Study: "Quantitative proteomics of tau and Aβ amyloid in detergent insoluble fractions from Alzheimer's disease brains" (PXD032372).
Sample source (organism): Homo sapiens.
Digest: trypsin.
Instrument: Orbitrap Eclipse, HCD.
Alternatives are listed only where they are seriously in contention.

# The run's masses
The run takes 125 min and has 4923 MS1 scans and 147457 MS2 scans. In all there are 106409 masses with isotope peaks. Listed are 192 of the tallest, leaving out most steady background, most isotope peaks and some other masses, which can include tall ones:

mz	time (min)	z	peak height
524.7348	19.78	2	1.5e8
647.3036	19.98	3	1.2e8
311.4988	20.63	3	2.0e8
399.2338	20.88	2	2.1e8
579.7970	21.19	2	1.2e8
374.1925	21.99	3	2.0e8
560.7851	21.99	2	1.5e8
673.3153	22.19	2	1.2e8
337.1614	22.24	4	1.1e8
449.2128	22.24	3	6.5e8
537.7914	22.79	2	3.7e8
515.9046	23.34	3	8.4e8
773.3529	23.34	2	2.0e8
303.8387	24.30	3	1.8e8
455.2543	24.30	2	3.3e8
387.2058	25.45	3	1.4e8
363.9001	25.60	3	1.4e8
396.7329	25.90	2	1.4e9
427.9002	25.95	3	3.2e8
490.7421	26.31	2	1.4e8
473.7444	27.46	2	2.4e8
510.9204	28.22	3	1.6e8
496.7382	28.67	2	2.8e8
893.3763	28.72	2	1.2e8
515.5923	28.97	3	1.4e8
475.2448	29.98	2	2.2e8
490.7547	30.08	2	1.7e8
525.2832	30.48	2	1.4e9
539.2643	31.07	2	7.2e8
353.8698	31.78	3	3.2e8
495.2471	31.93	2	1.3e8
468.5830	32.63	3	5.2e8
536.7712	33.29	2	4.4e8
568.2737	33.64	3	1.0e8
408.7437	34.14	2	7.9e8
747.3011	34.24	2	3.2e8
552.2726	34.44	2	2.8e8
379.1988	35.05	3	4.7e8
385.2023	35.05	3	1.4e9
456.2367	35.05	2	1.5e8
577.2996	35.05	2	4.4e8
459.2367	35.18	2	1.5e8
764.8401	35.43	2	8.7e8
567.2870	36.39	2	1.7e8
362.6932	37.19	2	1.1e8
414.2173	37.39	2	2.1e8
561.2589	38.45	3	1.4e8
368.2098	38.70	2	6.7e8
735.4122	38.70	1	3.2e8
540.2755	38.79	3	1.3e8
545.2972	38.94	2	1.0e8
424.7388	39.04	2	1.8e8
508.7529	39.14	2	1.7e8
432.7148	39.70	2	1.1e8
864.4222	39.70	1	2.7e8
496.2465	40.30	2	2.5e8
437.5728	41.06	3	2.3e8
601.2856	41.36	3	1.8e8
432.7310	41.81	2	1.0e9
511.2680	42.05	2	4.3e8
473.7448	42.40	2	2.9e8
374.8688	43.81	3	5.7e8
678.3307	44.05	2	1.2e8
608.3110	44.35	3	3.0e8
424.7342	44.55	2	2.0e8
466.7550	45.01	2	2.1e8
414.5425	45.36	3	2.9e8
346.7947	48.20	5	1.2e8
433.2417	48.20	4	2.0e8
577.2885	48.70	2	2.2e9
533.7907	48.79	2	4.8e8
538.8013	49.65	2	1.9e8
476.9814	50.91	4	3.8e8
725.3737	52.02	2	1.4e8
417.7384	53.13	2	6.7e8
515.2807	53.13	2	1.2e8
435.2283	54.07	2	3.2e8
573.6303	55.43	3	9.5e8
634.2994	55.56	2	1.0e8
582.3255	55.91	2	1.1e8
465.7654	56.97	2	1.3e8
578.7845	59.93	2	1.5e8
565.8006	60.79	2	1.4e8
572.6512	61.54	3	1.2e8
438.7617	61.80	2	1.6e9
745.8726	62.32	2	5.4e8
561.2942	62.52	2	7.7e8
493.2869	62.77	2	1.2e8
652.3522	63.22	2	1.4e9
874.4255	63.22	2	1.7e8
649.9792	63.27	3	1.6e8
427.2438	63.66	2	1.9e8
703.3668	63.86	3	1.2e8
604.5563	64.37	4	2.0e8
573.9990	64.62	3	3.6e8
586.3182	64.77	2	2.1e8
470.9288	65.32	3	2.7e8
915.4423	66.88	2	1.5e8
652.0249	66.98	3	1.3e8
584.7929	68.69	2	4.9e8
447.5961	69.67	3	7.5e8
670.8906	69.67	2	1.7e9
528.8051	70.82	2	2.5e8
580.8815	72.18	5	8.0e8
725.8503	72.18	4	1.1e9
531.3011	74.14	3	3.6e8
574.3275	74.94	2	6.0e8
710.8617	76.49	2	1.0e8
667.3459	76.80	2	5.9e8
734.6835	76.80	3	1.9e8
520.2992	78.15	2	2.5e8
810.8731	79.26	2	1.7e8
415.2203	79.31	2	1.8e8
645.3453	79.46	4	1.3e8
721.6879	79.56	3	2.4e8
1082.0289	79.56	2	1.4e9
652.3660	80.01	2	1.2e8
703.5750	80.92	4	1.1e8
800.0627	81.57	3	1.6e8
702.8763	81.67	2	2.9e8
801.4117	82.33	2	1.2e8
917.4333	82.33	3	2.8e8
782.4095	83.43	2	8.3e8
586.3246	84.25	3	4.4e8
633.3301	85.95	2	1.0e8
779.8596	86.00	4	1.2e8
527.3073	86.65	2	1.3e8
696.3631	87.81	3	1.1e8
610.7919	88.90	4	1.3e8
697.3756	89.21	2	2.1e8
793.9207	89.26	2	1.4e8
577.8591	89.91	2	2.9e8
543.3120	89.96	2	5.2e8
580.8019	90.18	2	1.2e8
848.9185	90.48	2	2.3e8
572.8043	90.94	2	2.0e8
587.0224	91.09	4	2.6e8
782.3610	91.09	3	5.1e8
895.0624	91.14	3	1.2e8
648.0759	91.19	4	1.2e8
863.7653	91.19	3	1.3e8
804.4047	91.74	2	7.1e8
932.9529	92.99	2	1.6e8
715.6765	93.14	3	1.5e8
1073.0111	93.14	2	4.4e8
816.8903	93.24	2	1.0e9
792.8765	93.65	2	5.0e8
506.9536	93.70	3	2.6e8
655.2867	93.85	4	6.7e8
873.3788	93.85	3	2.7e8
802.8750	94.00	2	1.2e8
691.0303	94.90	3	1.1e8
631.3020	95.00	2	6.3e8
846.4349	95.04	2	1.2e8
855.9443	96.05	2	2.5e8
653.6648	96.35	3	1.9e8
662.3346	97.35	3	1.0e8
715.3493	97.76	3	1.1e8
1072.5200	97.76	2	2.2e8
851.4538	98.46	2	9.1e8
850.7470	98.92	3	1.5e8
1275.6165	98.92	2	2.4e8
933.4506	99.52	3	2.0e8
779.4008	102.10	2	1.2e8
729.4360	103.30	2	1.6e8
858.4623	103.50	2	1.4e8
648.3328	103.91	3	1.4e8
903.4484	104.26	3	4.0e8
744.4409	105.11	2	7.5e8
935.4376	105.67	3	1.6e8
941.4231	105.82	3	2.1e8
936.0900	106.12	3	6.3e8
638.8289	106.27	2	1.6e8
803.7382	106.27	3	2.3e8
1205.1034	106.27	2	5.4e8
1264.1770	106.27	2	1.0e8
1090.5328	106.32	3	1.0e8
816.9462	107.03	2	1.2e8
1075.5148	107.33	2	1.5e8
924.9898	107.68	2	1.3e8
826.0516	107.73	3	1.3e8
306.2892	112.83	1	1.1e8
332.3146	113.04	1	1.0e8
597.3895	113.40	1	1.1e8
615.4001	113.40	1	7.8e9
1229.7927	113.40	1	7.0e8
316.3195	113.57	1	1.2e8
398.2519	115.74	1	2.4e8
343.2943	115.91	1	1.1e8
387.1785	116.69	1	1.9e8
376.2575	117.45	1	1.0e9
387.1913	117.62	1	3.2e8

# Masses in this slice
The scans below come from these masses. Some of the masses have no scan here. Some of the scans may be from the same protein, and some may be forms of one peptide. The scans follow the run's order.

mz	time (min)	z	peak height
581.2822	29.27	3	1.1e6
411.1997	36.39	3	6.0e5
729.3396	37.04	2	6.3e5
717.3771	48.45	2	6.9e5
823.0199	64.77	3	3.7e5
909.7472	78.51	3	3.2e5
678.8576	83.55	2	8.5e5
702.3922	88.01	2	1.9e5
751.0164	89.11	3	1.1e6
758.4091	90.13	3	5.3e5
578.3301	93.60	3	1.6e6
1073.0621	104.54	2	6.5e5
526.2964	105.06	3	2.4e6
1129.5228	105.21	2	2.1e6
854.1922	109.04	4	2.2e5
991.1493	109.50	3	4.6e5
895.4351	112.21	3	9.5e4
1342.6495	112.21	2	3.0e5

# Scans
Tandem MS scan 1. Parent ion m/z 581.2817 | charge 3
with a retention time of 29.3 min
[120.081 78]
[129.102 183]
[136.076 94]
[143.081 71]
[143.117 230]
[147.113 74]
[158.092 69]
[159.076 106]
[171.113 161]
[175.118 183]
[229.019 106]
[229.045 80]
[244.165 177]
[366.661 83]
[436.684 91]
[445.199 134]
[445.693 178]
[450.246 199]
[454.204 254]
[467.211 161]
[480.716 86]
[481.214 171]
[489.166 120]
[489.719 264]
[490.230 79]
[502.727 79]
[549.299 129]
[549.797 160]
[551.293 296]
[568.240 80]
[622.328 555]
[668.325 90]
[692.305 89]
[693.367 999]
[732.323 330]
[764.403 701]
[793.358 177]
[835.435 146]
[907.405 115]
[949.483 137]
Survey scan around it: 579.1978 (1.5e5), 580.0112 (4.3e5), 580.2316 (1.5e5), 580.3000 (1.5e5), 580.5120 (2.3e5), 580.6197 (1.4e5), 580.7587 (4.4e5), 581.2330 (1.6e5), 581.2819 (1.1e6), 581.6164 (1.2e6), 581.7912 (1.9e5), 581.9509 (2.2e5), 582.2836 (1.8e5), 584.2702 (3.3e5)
Peak annotations: 175.12 -> y1+ +R | 450.25 -> y3+ +FQ | 551.29 -> y4+ +T | 622.33 -> y5+ +A | 693.37 -> y6+ +A | 764.40 -> y7+ +A | 835.44 -> y8+ +A | 949.48 -> y9+ +N | 159.08 -> b2+ +TG | 568.24 -> b6+ | 793.36 -> b8+ +PQ | 907.41 -> b9+ +N | 454.20 -> b9++ | 489.72 -> b10++ +A | 158.09 -> y1-NH3+ | 445.20 -> b9-H2O++ | 445.69 -> b9-NH3++ | 480.72 -> b10-H2O++ | 481.21 -> b10-NH3++ | 143.08 -> AA internal | 120.08 -> immonium F
Proposed sequence: TGSQHGPQNAAAATFQR
Estimated confidence: 99%

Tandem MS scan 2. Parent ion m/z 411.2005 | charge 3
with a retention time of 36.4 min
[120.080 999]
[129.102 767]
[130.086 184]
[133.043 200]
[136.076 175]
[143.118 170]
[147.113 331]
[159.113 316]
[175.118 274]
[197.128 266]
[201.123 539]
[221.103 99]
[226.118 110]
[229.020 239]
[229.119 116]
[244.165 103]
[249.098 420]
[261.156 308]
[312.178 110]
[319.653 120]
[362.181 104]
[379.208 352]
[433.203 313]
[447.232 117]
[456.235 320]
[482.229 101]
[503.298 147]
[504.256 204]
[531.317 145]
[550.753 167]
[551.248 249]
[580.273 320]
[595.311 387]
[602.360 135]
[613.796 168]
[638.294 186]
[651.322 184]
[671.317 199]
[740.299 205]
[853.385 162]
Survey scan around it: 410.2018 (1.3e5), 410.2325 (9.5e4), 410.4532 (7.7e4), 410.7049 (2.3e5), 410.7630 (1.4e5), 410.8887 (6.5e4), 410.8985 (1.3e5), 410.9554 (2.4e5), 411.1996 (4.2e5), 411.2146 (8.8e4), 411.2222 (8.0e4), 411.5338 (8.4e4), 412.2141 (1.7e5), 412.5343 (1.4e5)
Peak annotations: 147.11 -> y1+ +K | 261.16 -> y2+ +N | 433.20 -> y4+ +GD | 580.27 -> y5+ +F | 740.30 -> y6+ +C(+57.02) | 853.39 -> y7+ +L | 379.21 -> b3+ +LQH | 129.10 -> y1-H2O+ | 130.09 -> y1-NH3+ | 550.75 -> y9-H2O++ | 551.25 -> y9-NH3++ | 362.18 -> b3-NH3+ | 120.08 -> immonium F | 133.04 -> immonium C(cam)
Proposed sequence: LQHLC(+57.02)FGDNK
Estimated confidence: 99%

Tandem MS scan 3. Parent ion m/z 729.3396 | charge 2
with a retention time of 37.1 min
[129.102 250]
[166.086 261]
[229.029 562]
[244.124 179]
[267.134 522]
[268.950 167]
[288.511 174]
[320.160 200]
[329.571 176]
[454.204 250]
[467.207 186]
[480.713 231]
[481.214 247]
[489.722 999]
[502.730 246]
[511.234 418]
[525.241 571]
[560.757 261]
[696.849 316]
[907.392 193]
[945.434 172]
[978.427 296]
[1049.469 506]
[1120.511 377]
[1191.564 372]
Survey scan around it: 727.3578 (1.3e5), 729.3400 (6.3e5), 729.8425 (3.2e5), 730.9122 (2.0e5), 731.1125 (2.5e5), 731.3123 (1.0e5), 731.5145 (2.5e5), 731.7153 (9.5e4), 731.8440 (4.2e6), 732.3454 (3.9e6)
Against scan 1, the neutral mass is about 284.16 Da lighter. Shared peaks include that scan's b9+, b9++ and b10++. Shifted by that mass: scan 1's y3+ to 166.09 (y1+ here), y4+ to 267.13 (y2+ here).
Peak annotations: 166.09 -> y1+ +F | 267.13 -> y2+ +T | 511.23 -> b5+ | 907.39 -> b9+ | 454.20 -> b9++ | 978.43 -> b10+ +A | 489.72 -> b10++ | 1049.47 -> b11+ +A | 525.24 -> b11++ | 1120.51 -> b12+ +A | 560.76 -> b12++ | 1191.56 -> b13+ +A | 320.16 -> y3-H2O+ | 480.71 -> b10-H2O++ | 481.21 -> b10-NH3++
Proposed sequence: TGSQHGPQNAAAATF
Estimated confidence: 99%

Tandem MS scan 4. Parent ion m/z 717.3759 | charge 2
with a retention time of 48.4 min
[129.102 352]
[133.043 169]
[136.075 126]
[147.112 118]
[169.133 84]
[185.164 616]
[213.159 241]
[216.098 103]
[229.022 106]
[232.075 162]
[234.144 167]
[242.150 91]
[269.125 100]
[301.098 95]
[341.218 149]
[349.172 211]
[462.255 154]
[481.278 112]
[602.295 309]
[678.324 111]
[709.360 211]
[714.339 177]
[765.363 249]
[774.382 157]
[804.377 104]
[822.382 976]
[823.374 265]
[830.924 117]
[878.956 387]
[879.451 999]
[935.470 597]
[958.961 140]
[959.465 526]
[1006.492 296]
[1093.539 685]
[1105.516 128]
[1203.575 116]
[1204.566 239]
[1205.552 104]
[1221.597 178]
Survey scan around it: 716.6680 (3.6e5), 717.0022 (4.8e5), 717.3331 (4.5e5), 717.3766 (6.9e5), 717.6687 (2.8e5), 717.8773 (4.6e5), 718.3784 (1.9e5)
Peak annotations: 147.11 -> y1+ +K | 234.14 -> y2+ +S | 349.17 -> y3+ +D | 462.26 -> y4+ +I | 678.32 -> y6+ +SE | 765.36 -> y7+ +S | 822.38 -> y8+ +G | 935.47 -> y9+ +L | 1006.49 -> y10+ +A | 1093.54 -> y11+ +S | 1221.60 -> y12+ +Q | 213.16 -> b2+ +VI | 341.22 -> b3+ +Q | 129.10 -> y1-H2O+ | 804.38 -> y8-H2O+ | 1203.58 -> y12-H2O+ | 1204.57 -> y12-NH3+ | 602.30 -> y12-H2O++ | 481.28 -> b5-H2O+ | 185.16 -> a2+ | 216.10 -> QS internal | 242.15 -> IQ internal
Proposed sequence: VIQSALGSSEIDSK
Estimated confidence: 99%

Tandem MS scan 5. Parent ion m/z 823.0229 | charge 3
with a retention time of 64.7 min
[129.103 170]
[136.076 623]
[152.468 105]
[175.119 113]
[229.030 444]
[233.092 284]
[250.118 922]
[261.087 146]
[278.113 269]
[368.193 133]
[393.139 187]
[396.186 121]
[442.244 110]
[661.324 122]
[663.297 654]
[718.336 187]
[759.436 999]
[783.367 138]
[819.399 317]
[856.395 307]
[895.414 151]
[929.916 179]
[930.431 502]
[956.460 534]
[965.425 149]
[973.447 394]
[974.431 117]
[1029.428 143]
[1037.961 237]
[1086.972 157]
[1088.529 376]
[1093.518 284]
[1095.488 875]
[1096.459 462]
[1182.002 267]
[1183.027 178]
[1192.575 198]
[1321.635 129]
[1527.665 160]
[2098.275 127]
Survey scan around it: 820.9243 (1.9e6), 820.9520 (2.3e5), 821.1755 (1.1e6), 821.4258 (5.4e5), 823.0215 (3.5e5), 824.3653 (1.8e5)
Peak annotations: 663.30 -> y6+ | 819.40 -> y7+ +R | 956.46 -> y8+ +H | 1093.52 -> y9+ +H | 1192.58 -> y10+ +V | 718.34 -> y12++ +DQ | 856.40 -> y14++ +FE | 929.92 -> y15++ +F | 973.45 -> y16++ +S | 1037.96 -> y17++ +E | 1095.49 -> y18++ +D | 278.11 -> b2+ +NY | 393.14 -> b3+ +D | 1086.97 -> y18-NH3++ | 261.09 -> b2-NH3+ | 250.12 -> a2+ | 136.08 -> immonium Y
Proposed sequence: NYDESFFEDQVHHRPPASEY
Estimated confidence: 99%

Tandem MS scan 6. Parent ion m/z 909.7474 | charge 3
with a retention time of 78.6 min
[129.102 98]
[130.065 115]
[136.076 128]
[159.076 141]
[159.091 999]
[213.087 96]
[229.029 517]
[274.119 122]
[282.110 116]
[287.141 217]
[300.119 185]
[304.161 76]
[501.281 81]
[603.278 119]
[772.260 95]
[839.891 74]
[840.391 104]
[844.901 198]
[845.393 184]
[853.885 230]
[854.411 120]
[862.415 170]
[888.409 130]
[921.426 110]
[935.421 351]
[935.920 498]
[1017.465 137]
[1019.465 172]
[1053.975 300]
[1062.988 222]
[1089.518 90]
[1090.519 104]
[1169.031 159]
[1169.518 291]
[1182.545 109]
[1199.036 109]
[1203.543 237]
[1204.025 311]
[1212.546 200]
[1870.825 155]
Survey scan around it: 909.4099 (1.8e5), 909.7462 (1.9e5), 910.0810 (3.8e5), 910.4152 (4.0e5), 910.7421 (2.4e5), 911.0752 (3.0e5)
Peak annotations: 304.16 -> y2+ +WV | 603.28 -> y5+ +PDS | 159.08 -> b2+ +SA | 862.42 -> b8+ | 1089.52 -> b10+ +LN | 853.89 -> b15++ | 935.42 -> b16++ +Y | 1019.47 -> b18++ +PA | 1062.99 -> b19++ +S | 1169.03 -> b21++ +PD | 1212.55 -> b22++ +S | 840.39 -> y8-H2O+ | 845.39 -> b8-NH3+ | 844.90 -> b15-H2O++ | 1053.98 -> b19-H2O++ | 1203.54 -> b22-H2O++ | 1204.03 -> b22-NH3++ | 213.09 -> PD internal | 274.12 -> SW internal | 282.11 -> SPD-H2O internal | 300.12 -> SPD internal | 136.08 -> immonium Y | 159.09 -> immonium W | 935.92 -> b16++ iso1 | 1090.52 -> b10+ iso1
Proposed sequence: SAARPYSELNYETSHYPASPDSWV
Estimated confidence: 90%

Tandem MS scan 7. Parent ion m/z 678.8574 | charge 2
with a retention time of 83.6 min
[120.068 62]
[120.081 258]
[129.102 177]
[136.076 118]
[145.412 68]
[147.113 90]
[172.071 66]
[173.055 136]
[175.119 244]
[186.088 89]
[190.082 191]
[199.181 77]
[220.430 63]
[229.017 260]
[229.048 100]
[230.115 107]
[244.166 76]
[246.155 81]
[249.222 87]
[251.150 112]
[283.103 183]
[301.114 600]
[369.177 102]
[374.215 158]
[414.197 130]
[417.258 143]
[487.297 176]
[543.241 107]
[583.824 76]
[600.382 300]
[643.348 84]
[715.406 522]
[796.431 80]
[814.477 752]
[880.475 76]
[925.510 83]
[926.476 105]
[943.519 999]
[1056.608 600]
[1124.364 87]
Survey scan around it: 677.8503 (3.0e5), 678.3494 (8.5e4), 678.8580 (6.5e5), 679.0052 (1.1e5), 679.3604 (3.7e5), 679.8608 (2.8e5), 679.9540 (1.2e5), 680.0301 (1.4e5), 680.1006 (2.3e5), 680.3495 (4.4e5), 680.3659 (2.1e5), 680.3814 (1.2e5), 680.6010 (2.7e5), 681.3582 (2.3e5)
Peak annotations: 175.12 -> y1+ +R | 246.16 -> y2+ +A | 374.22 -> y3+ +Q | 487.30 -> y4+ +I | 600.38 -> y5+ +I | 715.41 -> y6+ +D | 814.48 -> y7+ +V | 943.52 -> y8+ +E | 1056.61 -> y9+ +L | 173.06 -> b2+ +N(+0.98)G | 301.11 -> b3+ +Q | 414.20 -> b4+ +L | 543.24 -> b5+ +E | 925.51 -> y8-H2O+ | 583.82 -> y10-H2O++ | 283.10 -> b3-H2O+ | 186.09 -> GQ internal
Proposed sequence: N(+0.98)GQLEVDIIQAR
Estimated confidence: 98%

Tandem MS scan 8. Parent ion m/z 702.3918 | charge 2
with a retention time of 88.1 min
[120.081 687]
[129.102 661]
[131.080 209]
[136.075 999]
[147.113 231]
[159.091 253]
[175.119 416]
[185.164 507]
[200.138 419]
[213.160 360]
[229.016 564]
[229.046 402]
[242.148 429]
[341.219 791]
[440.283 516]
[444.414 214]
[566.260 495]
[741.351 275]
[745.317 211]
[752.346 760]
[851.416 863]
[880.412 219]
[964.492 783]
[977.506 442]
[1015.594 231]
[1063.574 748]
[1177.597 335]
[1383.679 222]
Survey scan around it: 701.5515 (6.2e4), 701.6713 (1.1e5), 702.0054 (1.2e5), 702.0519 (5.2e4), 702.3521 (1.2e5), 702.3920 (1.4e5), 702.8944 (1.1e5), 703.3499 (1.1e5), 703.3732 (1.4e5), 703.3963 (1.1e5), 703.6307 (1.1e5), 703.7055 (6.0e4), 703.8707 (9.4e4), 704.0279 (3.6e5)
Peak annotations: 175.12 -> y1+ +R | 566.26 -> y5+ | 752.35 -> y6+ +W | 851.42 -> y7+ +V | 964.49 -> y8+ +I | 1063.57 -> y9+ +V | 213.16 -> b2+ +VL | 341.22 -> b3+ +Q | 440.28 -> b4+ +V | 185.16 -> a2+ | 242.15 -> LQ internal | 136.08 -> immonium Y | 159.09 -> immonium W
Proposed sequence: VLQVIVWGNYGR
Estimated confidence: 99%

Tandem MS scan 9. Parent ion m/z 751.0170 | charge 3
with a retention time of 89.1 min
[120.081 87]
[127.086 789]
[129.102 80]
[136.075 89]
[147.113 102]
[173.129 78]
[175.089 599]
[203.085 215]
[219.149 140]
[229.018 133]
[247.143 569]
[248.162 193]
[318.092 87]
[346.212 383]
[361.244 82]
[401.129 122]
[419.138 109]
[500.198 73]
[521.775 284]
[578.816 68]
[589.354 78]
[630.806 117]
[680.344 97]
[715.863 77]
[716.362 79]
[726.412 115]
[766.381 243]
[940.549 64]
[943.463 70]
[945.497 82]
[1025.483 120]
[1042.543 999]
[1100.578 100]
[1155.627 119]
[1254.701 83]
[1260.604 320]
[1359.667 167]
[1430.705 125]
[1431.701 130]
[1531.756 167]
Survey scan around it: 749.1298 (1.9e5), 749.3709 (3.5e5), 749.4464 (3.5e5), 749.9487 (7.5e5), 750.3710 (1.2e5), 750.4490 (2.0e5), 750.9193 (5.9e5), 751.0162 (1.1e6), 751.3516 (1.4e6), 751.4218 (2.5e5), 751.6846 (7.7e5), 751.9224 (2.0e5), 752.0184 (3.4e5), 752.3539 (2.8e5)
Peak annotations: 147.11 -> y1+ +K | 248.16 -> y2+ +T | 361.24 -> y3+ +I | 589.35 -> y5+ +EV | 726.41 -> y6+ +H | 940.55 -> y8+ +TL | 1100.58 -> y9+ +C(+57.02) | 1260.60 -> y10+ +C(+57.02) | 630.81 -> y10++ | 1359.67 -> y11+ +V | 680.34 -> y11++ | 1430.71 -> y12+ +A | 715.86 -> y12++ | 1531.76 -> y13+ +T | 766.38 -> y13++ | 203.09 -> b2+ +AM | 129.10 -> y1-H2O+ | 175.09 -> a2+ | 318.09 -> SDD internal | 419.14 -> SDDT internal | 716.36 -> y12++ iso1 | 1431.70 -> y12+ iso1
Proposed sequence: AMSDDTVTAVC(+57.02)C(+57.02)TLHEVITK
Estimated confidence: 99%
Apparently also in the isolation window: VFVLPC(+57.02)IQQIQR, 2+, precursor 750.92. Ions: 247.14 -> b2+ | 346.21 -> b3+ | 945.50 -> y7+ | 1042.54 -> y8+ | 1155.63 -> y9+ | 1254.70 -> y10+

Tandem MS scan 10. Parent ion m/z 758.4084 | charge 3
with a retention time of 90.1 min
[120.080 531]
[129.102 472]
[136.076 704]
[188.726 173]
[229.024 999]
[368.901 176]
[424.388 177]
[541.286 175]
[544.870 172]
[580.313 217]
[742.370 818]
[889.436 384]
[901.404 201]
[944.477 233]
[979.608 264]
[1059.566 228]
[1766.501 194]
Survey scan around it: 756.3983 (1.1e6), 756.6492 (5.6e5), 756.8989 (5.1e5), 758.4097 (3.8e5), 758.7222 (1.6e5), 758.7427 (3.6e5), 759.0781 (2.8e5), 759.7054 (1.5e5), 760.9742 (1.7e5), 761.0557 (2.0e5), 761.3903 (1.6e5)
Peak annotations: 742.37 -> y7+ | 889.44 -> y8+ +F | 1059.57 -> b9+ | 129.10 -> y1-H2O+ | 120.08 -> immonium F | 136.08 -> immonium Y
Proposed sequence: KSLDPLYNQVLLFPESPQGK
Estimated confidence: 60%

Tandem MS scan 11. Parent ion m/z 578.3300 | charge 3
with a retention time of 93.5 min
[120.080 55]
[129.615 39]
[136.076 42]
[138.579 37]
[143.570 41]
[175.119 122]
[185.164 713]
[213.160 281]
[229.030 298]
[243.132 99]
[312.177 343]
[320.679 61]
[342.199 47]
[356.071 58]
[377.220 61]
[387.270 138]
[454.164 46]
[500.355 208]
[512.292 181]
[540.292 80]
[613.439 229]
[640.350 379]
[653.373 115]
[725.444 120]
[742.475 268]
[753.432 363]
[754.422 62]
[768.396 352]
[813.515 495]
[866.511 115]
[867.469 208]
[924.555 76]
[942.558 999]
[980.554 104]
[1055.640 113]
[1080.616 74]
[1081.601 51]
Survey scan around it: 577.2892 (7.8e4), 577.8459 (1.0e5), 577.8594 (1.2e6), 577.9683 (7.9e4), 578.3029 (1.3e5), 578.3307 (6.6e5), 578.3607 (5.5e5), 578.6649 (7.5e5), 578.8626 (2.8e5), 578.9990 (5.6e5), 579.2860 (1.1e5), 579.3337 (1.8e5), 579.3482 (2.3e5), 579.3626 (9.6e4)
Peak annotations: 175.12 -> y1+ +R | 312.18 -> y2+ +H | 540.29 -> y4+ +LD | 653.37 -> y5+ +L | 768.40 -> y6+ +D | 867.47 -> y7+ +V | 980.55 -> y8+ +L | 512.29 -> b5+ | 640.35 -> b6+ +Q | 320.68 -> b6++ | 753.43 -> b7+ +L | 377.22 -> b7++ | 866.51 -> b8+ +L | 1080.62 -> b10+ +VD | 725.44 -> a7+
Proposed sequence: RQGGIQLLVDLLDHR
Estimated confidence: 99%
Apparently also in the isolation window: VLEAELLVLR, 2+, precursor 577.86. Ions: 213.16 -> b2+ | 342.20 -> b3+ | 387.27 -> y3+ | 500.36 -> y4+ | 613.44 -> y5+ | 742.48 -> y6+ | 813.52 -> y7+ | 942.56 -> y8+ | 1055.64 -> y9+

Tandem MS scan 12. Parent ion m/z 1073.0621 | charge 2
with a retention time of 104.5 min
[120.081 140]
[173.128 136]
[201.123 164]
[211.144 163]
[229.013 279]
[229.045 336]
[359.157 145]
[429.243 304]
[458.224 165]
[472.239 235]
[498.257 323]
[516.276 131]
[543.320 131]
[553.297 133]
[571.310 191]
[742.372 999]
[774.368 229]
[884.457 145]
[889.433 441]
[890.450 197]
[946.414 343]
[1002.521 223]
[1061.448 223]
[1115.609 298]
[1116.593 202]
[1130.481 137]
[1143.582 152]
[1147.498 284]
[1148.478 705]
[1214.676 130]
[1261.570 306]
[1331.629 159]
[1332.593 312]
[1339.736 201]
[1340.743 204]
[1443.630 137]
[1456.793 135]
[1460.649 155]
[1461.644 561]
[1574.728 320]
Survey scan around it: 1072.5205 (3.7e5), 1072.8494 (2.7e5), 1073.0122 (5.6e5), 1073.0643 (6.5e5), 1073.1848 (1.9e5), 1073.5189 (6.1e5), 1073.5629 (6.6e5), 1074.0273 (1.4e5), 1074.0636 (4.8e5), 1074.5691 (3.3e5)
Peak annotations: 429.24 -> y4+ | 516.28 -> y5+ +S | 742.37 -> y7+ +PE | 889.43 -> y8+ +F | 1002.52 -> y9+ +L | 1115.61 -> y10+ +L | 1214.68 -> y11+ +V | 1456.79 -> y13+ +NQ | 201.12 -> b2+ +SL | 173.13 -> a2+ | 120.08 -> immonium F
Proposed sequence: SLDPLYNQVLLFPESPQGK
Estimated confidence: 99%
Apparently also in the isolation window: VTEQLIEAISNGDFESYTK, 2+, precursor 1072.52. Ions: 458.22 -> b4+ | 498.26 -> y4+ | 571.31 -> b5+ | 774.37 -> y6+ | 946.41 -> y8+ | 1460.65 -> y13+

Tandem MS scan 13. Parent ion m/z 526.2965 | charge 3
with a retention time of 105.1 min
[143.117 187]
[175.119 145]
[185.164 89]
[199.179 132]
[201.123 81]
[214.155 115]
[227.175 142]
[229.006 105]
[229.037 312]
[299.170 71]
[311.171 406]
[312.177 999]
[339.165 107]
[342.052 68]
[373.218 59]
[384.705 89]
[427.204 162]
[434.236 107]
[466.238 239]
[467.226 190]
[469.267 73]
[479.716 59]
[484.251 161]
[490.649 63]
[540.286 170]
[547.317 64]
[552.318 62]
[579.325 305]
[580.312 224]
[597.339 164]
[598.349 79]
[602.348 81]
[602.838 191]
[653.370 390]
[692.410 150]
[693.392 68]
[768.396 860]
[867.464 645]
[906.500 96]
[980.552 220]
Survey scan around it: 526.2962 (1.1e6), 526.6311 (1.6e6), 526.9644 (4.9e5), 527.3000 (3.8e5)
Compared with scan 11, this peptide measures about 156.10 Da lighter. Recurring here: scan 11's y1+, y2+, y4+, y5+, y6+, y7+ and y8+. Shifted by that mass: scan 11's b6+ to 484.25 (b5+ here), b7+ to 597.34 (b6+ here).
Peak annotations: 175.12 -> y1+ +R | 312.18 -> y2+ +H | 427.20 -> y3+ +D | 540.29 -> y4+ +L | 653.37 -> y5+ +L | 768.40 -> y6+ +D | 384.71 -> y6++ | 867.46 -> y7+ +V | 434.24 -> y7++ | 980.55 -> y8+ +L | 547.32 -> y9++ +L | 484.25 -> b5+ | 597.34 -> b6+ +L | 602.35 -> y10-H2O++ | 602.84 -> y10-NH3++ | 339.17 -> b4-NH3+ | 466.24 -> b5-H2O+ | 467.23 -> b5-NH3+ | 579.33 -> b6-H2O+ | 580.31 -> b6-NH3+ | 692.41 -> b7-H2O+ | 693.39 -> b7-NH3+ | 906.50 -> b9-H2O+ | 199.18 -> LL-CO internal | 227.18 -> LL internal | 299.17 -> GIQ internal
Proposed sequence: QGGIQLLVDLLDHR
Estimated confidence: 99%

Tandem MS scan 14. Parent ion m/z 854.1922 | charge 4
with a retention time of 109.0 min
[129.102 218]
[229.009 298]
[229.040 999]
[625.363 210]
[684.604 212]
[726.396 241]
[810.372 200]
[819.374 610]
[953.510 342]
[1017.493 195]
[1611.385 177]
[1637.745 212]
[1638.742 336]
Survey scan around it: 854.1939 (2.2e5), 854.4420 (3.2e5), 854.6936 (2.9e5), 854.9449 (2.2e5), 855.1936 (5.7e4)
Peak annotations: 1637.75 -> y14+ | 819.37 -> y14++ | 1017.49 -> y18++ | 953.51 -> b9+ | 810.37 -> y14-H2O++ | 1638.74 -> y14+ iso1
Proposed sequence: MPIIQDALAVLTNAVIIPHSGWENSPLQDDR
Estimated confidence: 60%

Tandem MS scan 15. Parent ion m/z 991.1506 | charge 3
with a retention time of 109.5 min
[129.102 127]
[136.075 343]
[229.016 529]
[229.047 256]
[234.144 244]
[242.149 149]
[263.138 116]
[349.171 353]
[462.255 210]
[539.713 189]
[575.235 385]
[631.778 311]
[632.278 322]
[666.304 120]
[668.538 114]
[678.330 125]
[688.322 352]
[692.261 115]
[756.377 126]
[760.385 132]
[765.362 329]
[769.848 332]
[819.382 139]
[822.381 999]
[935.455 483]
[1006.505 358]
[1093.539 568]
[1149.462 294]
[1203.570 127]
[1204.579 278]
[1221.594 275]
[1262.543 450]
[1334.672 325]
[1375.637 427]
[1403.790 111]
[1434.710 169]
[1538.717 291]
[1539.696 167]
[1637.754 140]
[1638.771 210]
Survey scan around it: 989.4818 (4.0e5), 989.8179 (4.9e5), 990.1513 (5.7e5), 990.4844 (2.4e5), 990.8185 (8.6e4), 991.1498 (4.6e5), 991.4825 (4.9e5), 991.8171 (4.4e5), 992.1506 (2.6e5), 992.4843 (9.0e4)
Against scan 4, the neutral mass is about 1537.69 Da heavier. Shared peaks include scan 4's y4+, y6+, y7+, y8+, y9+, y10+, y11+ and y12+.
Peak annotations: 234.14 -> y2+ +SK | 349.17 -> y3+ +D | 462.26 -> y4+ +I | 678.33 -> y6+ +SE | 765.36 -> y7+ +S | 822.38 -> y8+ +G | 935.46 -> y9+ +L | 1006.51 -> y10+ +A | 1093.54 -> y11+ +S | 1221.59 -> y12+ +Q | 1334.67 -> y13+ +I | 692.26 -> b5+ | 539.71 -> b9++ | 1149.46 -> b10+ +A | 575.24 -> b10++ | 1262.54 -> b11+ +L | 631.78 -> b11++ | 1375.64 -> b12+ +L | 688.32 -> b12++ | 1538.72 -> b13+ +Y | 769.85 -> b13++ | 1637.75 -> b14+ +V | 819.38 -> b14++ | 129.10 -> y1-H2O+ | 1203.57 -> y12-H2O+ | 1204.58 -> y12-NH3+ | 242.15 -> IQ internal | 263.14 -> YV internal | 136.08 -> immonium Y | 632.28 -> b11++ iso1 | 1638.77 -> b14+ iso1
Proposed sequence: MREC(+57.02)DGLTDALLYVIQSALGSSEIDSK
Estimated confidence: 99%

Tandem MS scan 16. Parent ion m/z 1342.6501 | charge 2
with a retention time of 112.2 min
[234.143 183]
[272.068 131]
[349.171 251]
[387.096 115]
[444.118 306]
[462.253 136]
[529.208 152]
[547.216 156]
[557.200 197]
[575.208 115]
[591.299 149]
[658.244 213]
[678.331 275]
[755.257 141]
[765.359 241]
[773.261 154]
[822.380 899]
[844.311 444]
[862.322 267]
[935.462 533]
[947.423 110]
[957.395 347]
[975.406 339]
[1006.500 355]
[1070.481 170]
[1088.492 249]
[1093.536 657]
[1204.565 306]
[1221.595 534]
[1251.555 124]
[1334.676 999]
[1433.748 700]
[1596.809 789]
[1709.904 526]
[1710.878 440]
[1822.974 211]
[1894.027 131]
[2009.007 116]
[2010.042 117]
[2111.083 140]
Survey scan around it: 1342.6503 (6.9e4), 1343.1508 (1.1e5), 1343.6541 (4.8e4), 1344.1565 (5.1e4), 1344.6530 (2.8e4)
Against scan 15, the neutral mass is about 287.14 Da lighter. The peaks in common include that scan's y6+, y7+, y8+, y9+, y10+, y11+, y12+ and y13+. Moved by the same mass: that scan's b10+ to 862.32 (b8+ here), b11+ to 975.41 (b9+ here), b12+ to 1088.49 (b10+ here), b13+ to 1251.56 (b11+ here).
Peak annotations: 234.14 -> y2+ +SK | 349.17 -> y3+ +D | 462.25 -> y4+ +I | 591.30 -> y5+ +E | 678.33 -> y6+ +S | 765.36 -> y7+ +S | 822.38 -> y8+ +G | 935.46 -> y9+ +L | 1006.50 -> y10+ +A | 1093.54 -> y11+ +S | 1221.60 -> y12+ +Q | 1334.68 -> y13+ +I | 1433.75 -> y14+ +V | 1596.81 -> y15+ +Y | 1709.90 -> y16+ +L | 1822.97 -> y17+ +L | 1894.03 -> y18+ +A | 575.21 -> b5+ | 862.32 -> b8+ +TDA | 975.41 -> b9+ +L | 1088.49 -> b10+ +L | 1251.56 -> b11+ +Y | 1204.57 -> y12-NH3+ | 272.07 -> b2-H2O+ | 387.10 -> b3-H2O+ | 444.12 -> b4-H2O+ | 557.20 -> b5-H2O+ | 658.24 -> b6-H2O+ | 844.31 -> b8-H2O+ | 957.40 -> b9-H2O+ | 1070.48 -> b10-H2O+ | 547.22 -> a5+
Proposed sequence: EC(+57.02)DGLTDALLYVIQSALGSSEIDSK
Estimated confidence: 99%

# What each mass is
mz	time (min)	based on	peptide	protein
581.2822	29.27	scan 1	TGSQHGPQNAAAATFQR	CTNND2
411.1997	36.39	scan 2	LQHLC(+57.02)FGDNK	CTNND2 (or a close relative)
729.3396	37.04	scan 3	TGSQHGPQNAAAATF	CTNND2
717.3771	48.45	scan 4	VIQSALGSSEIDSK	CTNND2
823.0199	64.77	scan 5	NYDESFFEDQVHHRPPASEY	CTNND2
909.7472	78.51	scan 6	SAARPYSELNYETSHYPASPDSWV	CTNND2
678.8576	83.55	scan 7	N(+0.98)GQLEVDIIQAR	RIMS4
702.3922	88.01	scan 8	VLQVIVWGNYGR	RIMS4
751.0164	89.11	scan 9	AMSDDTVTAVC(+57.02)C(+57.02)TLHEVITK	CTNND2
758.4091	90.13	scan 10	KSLDPLYNQVLLFPESPQGK (uncertain)	RIMS4, if the peptide is right
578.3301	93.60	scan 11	RQGGIQLLVDLLDHR	CTNND2
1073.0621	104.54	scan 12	SLDPLYNQVLLFPESPQGK	RIMS4
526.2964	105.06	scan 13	QGGIQLLVDLLDHR	CTNND2
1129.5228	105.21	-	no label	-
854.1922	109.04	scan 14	MPIIQDALAVLTNAVIIPHSGWENSPLQDDR (uncertain)	CTNND2, if the peptide is right
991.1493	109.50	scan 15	MREC(+57.02)DGLTDALLYVIQSALGSSEIDSK	CTNND2
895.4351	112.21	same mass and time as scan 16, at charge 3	EC(+57.02)DGLTDALLYVIQSALGSSEIDSK	CTNND2
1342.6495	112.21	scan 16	EC(+57.02)DGLTDALLYVIQSALGSSEIDSK	CTNND2

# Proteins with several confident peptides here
- Scans 1, 2, 3, 4, 5, 6, 9, 11, 13, 15 and 16: 11 peptides of Catenin delta-2 (CTNND2, Q9UQB3). These scans cover residues 472-488, 574-583, 590-604, 733-759, 954-973, 1166-1185 and 1202-1225 of its 1225 residues. 1 of the peptides could also come from a close relative. Scan 14 may belong here too.
- Scans 7, 8 and 12: 3 peptides of Regulating synaptic membrane exocytosis protein 4 (RIMS4, Q9H426). These scans cover residues 127-138 and 176-206 of its 269 residues. Scan 10 may belong here too.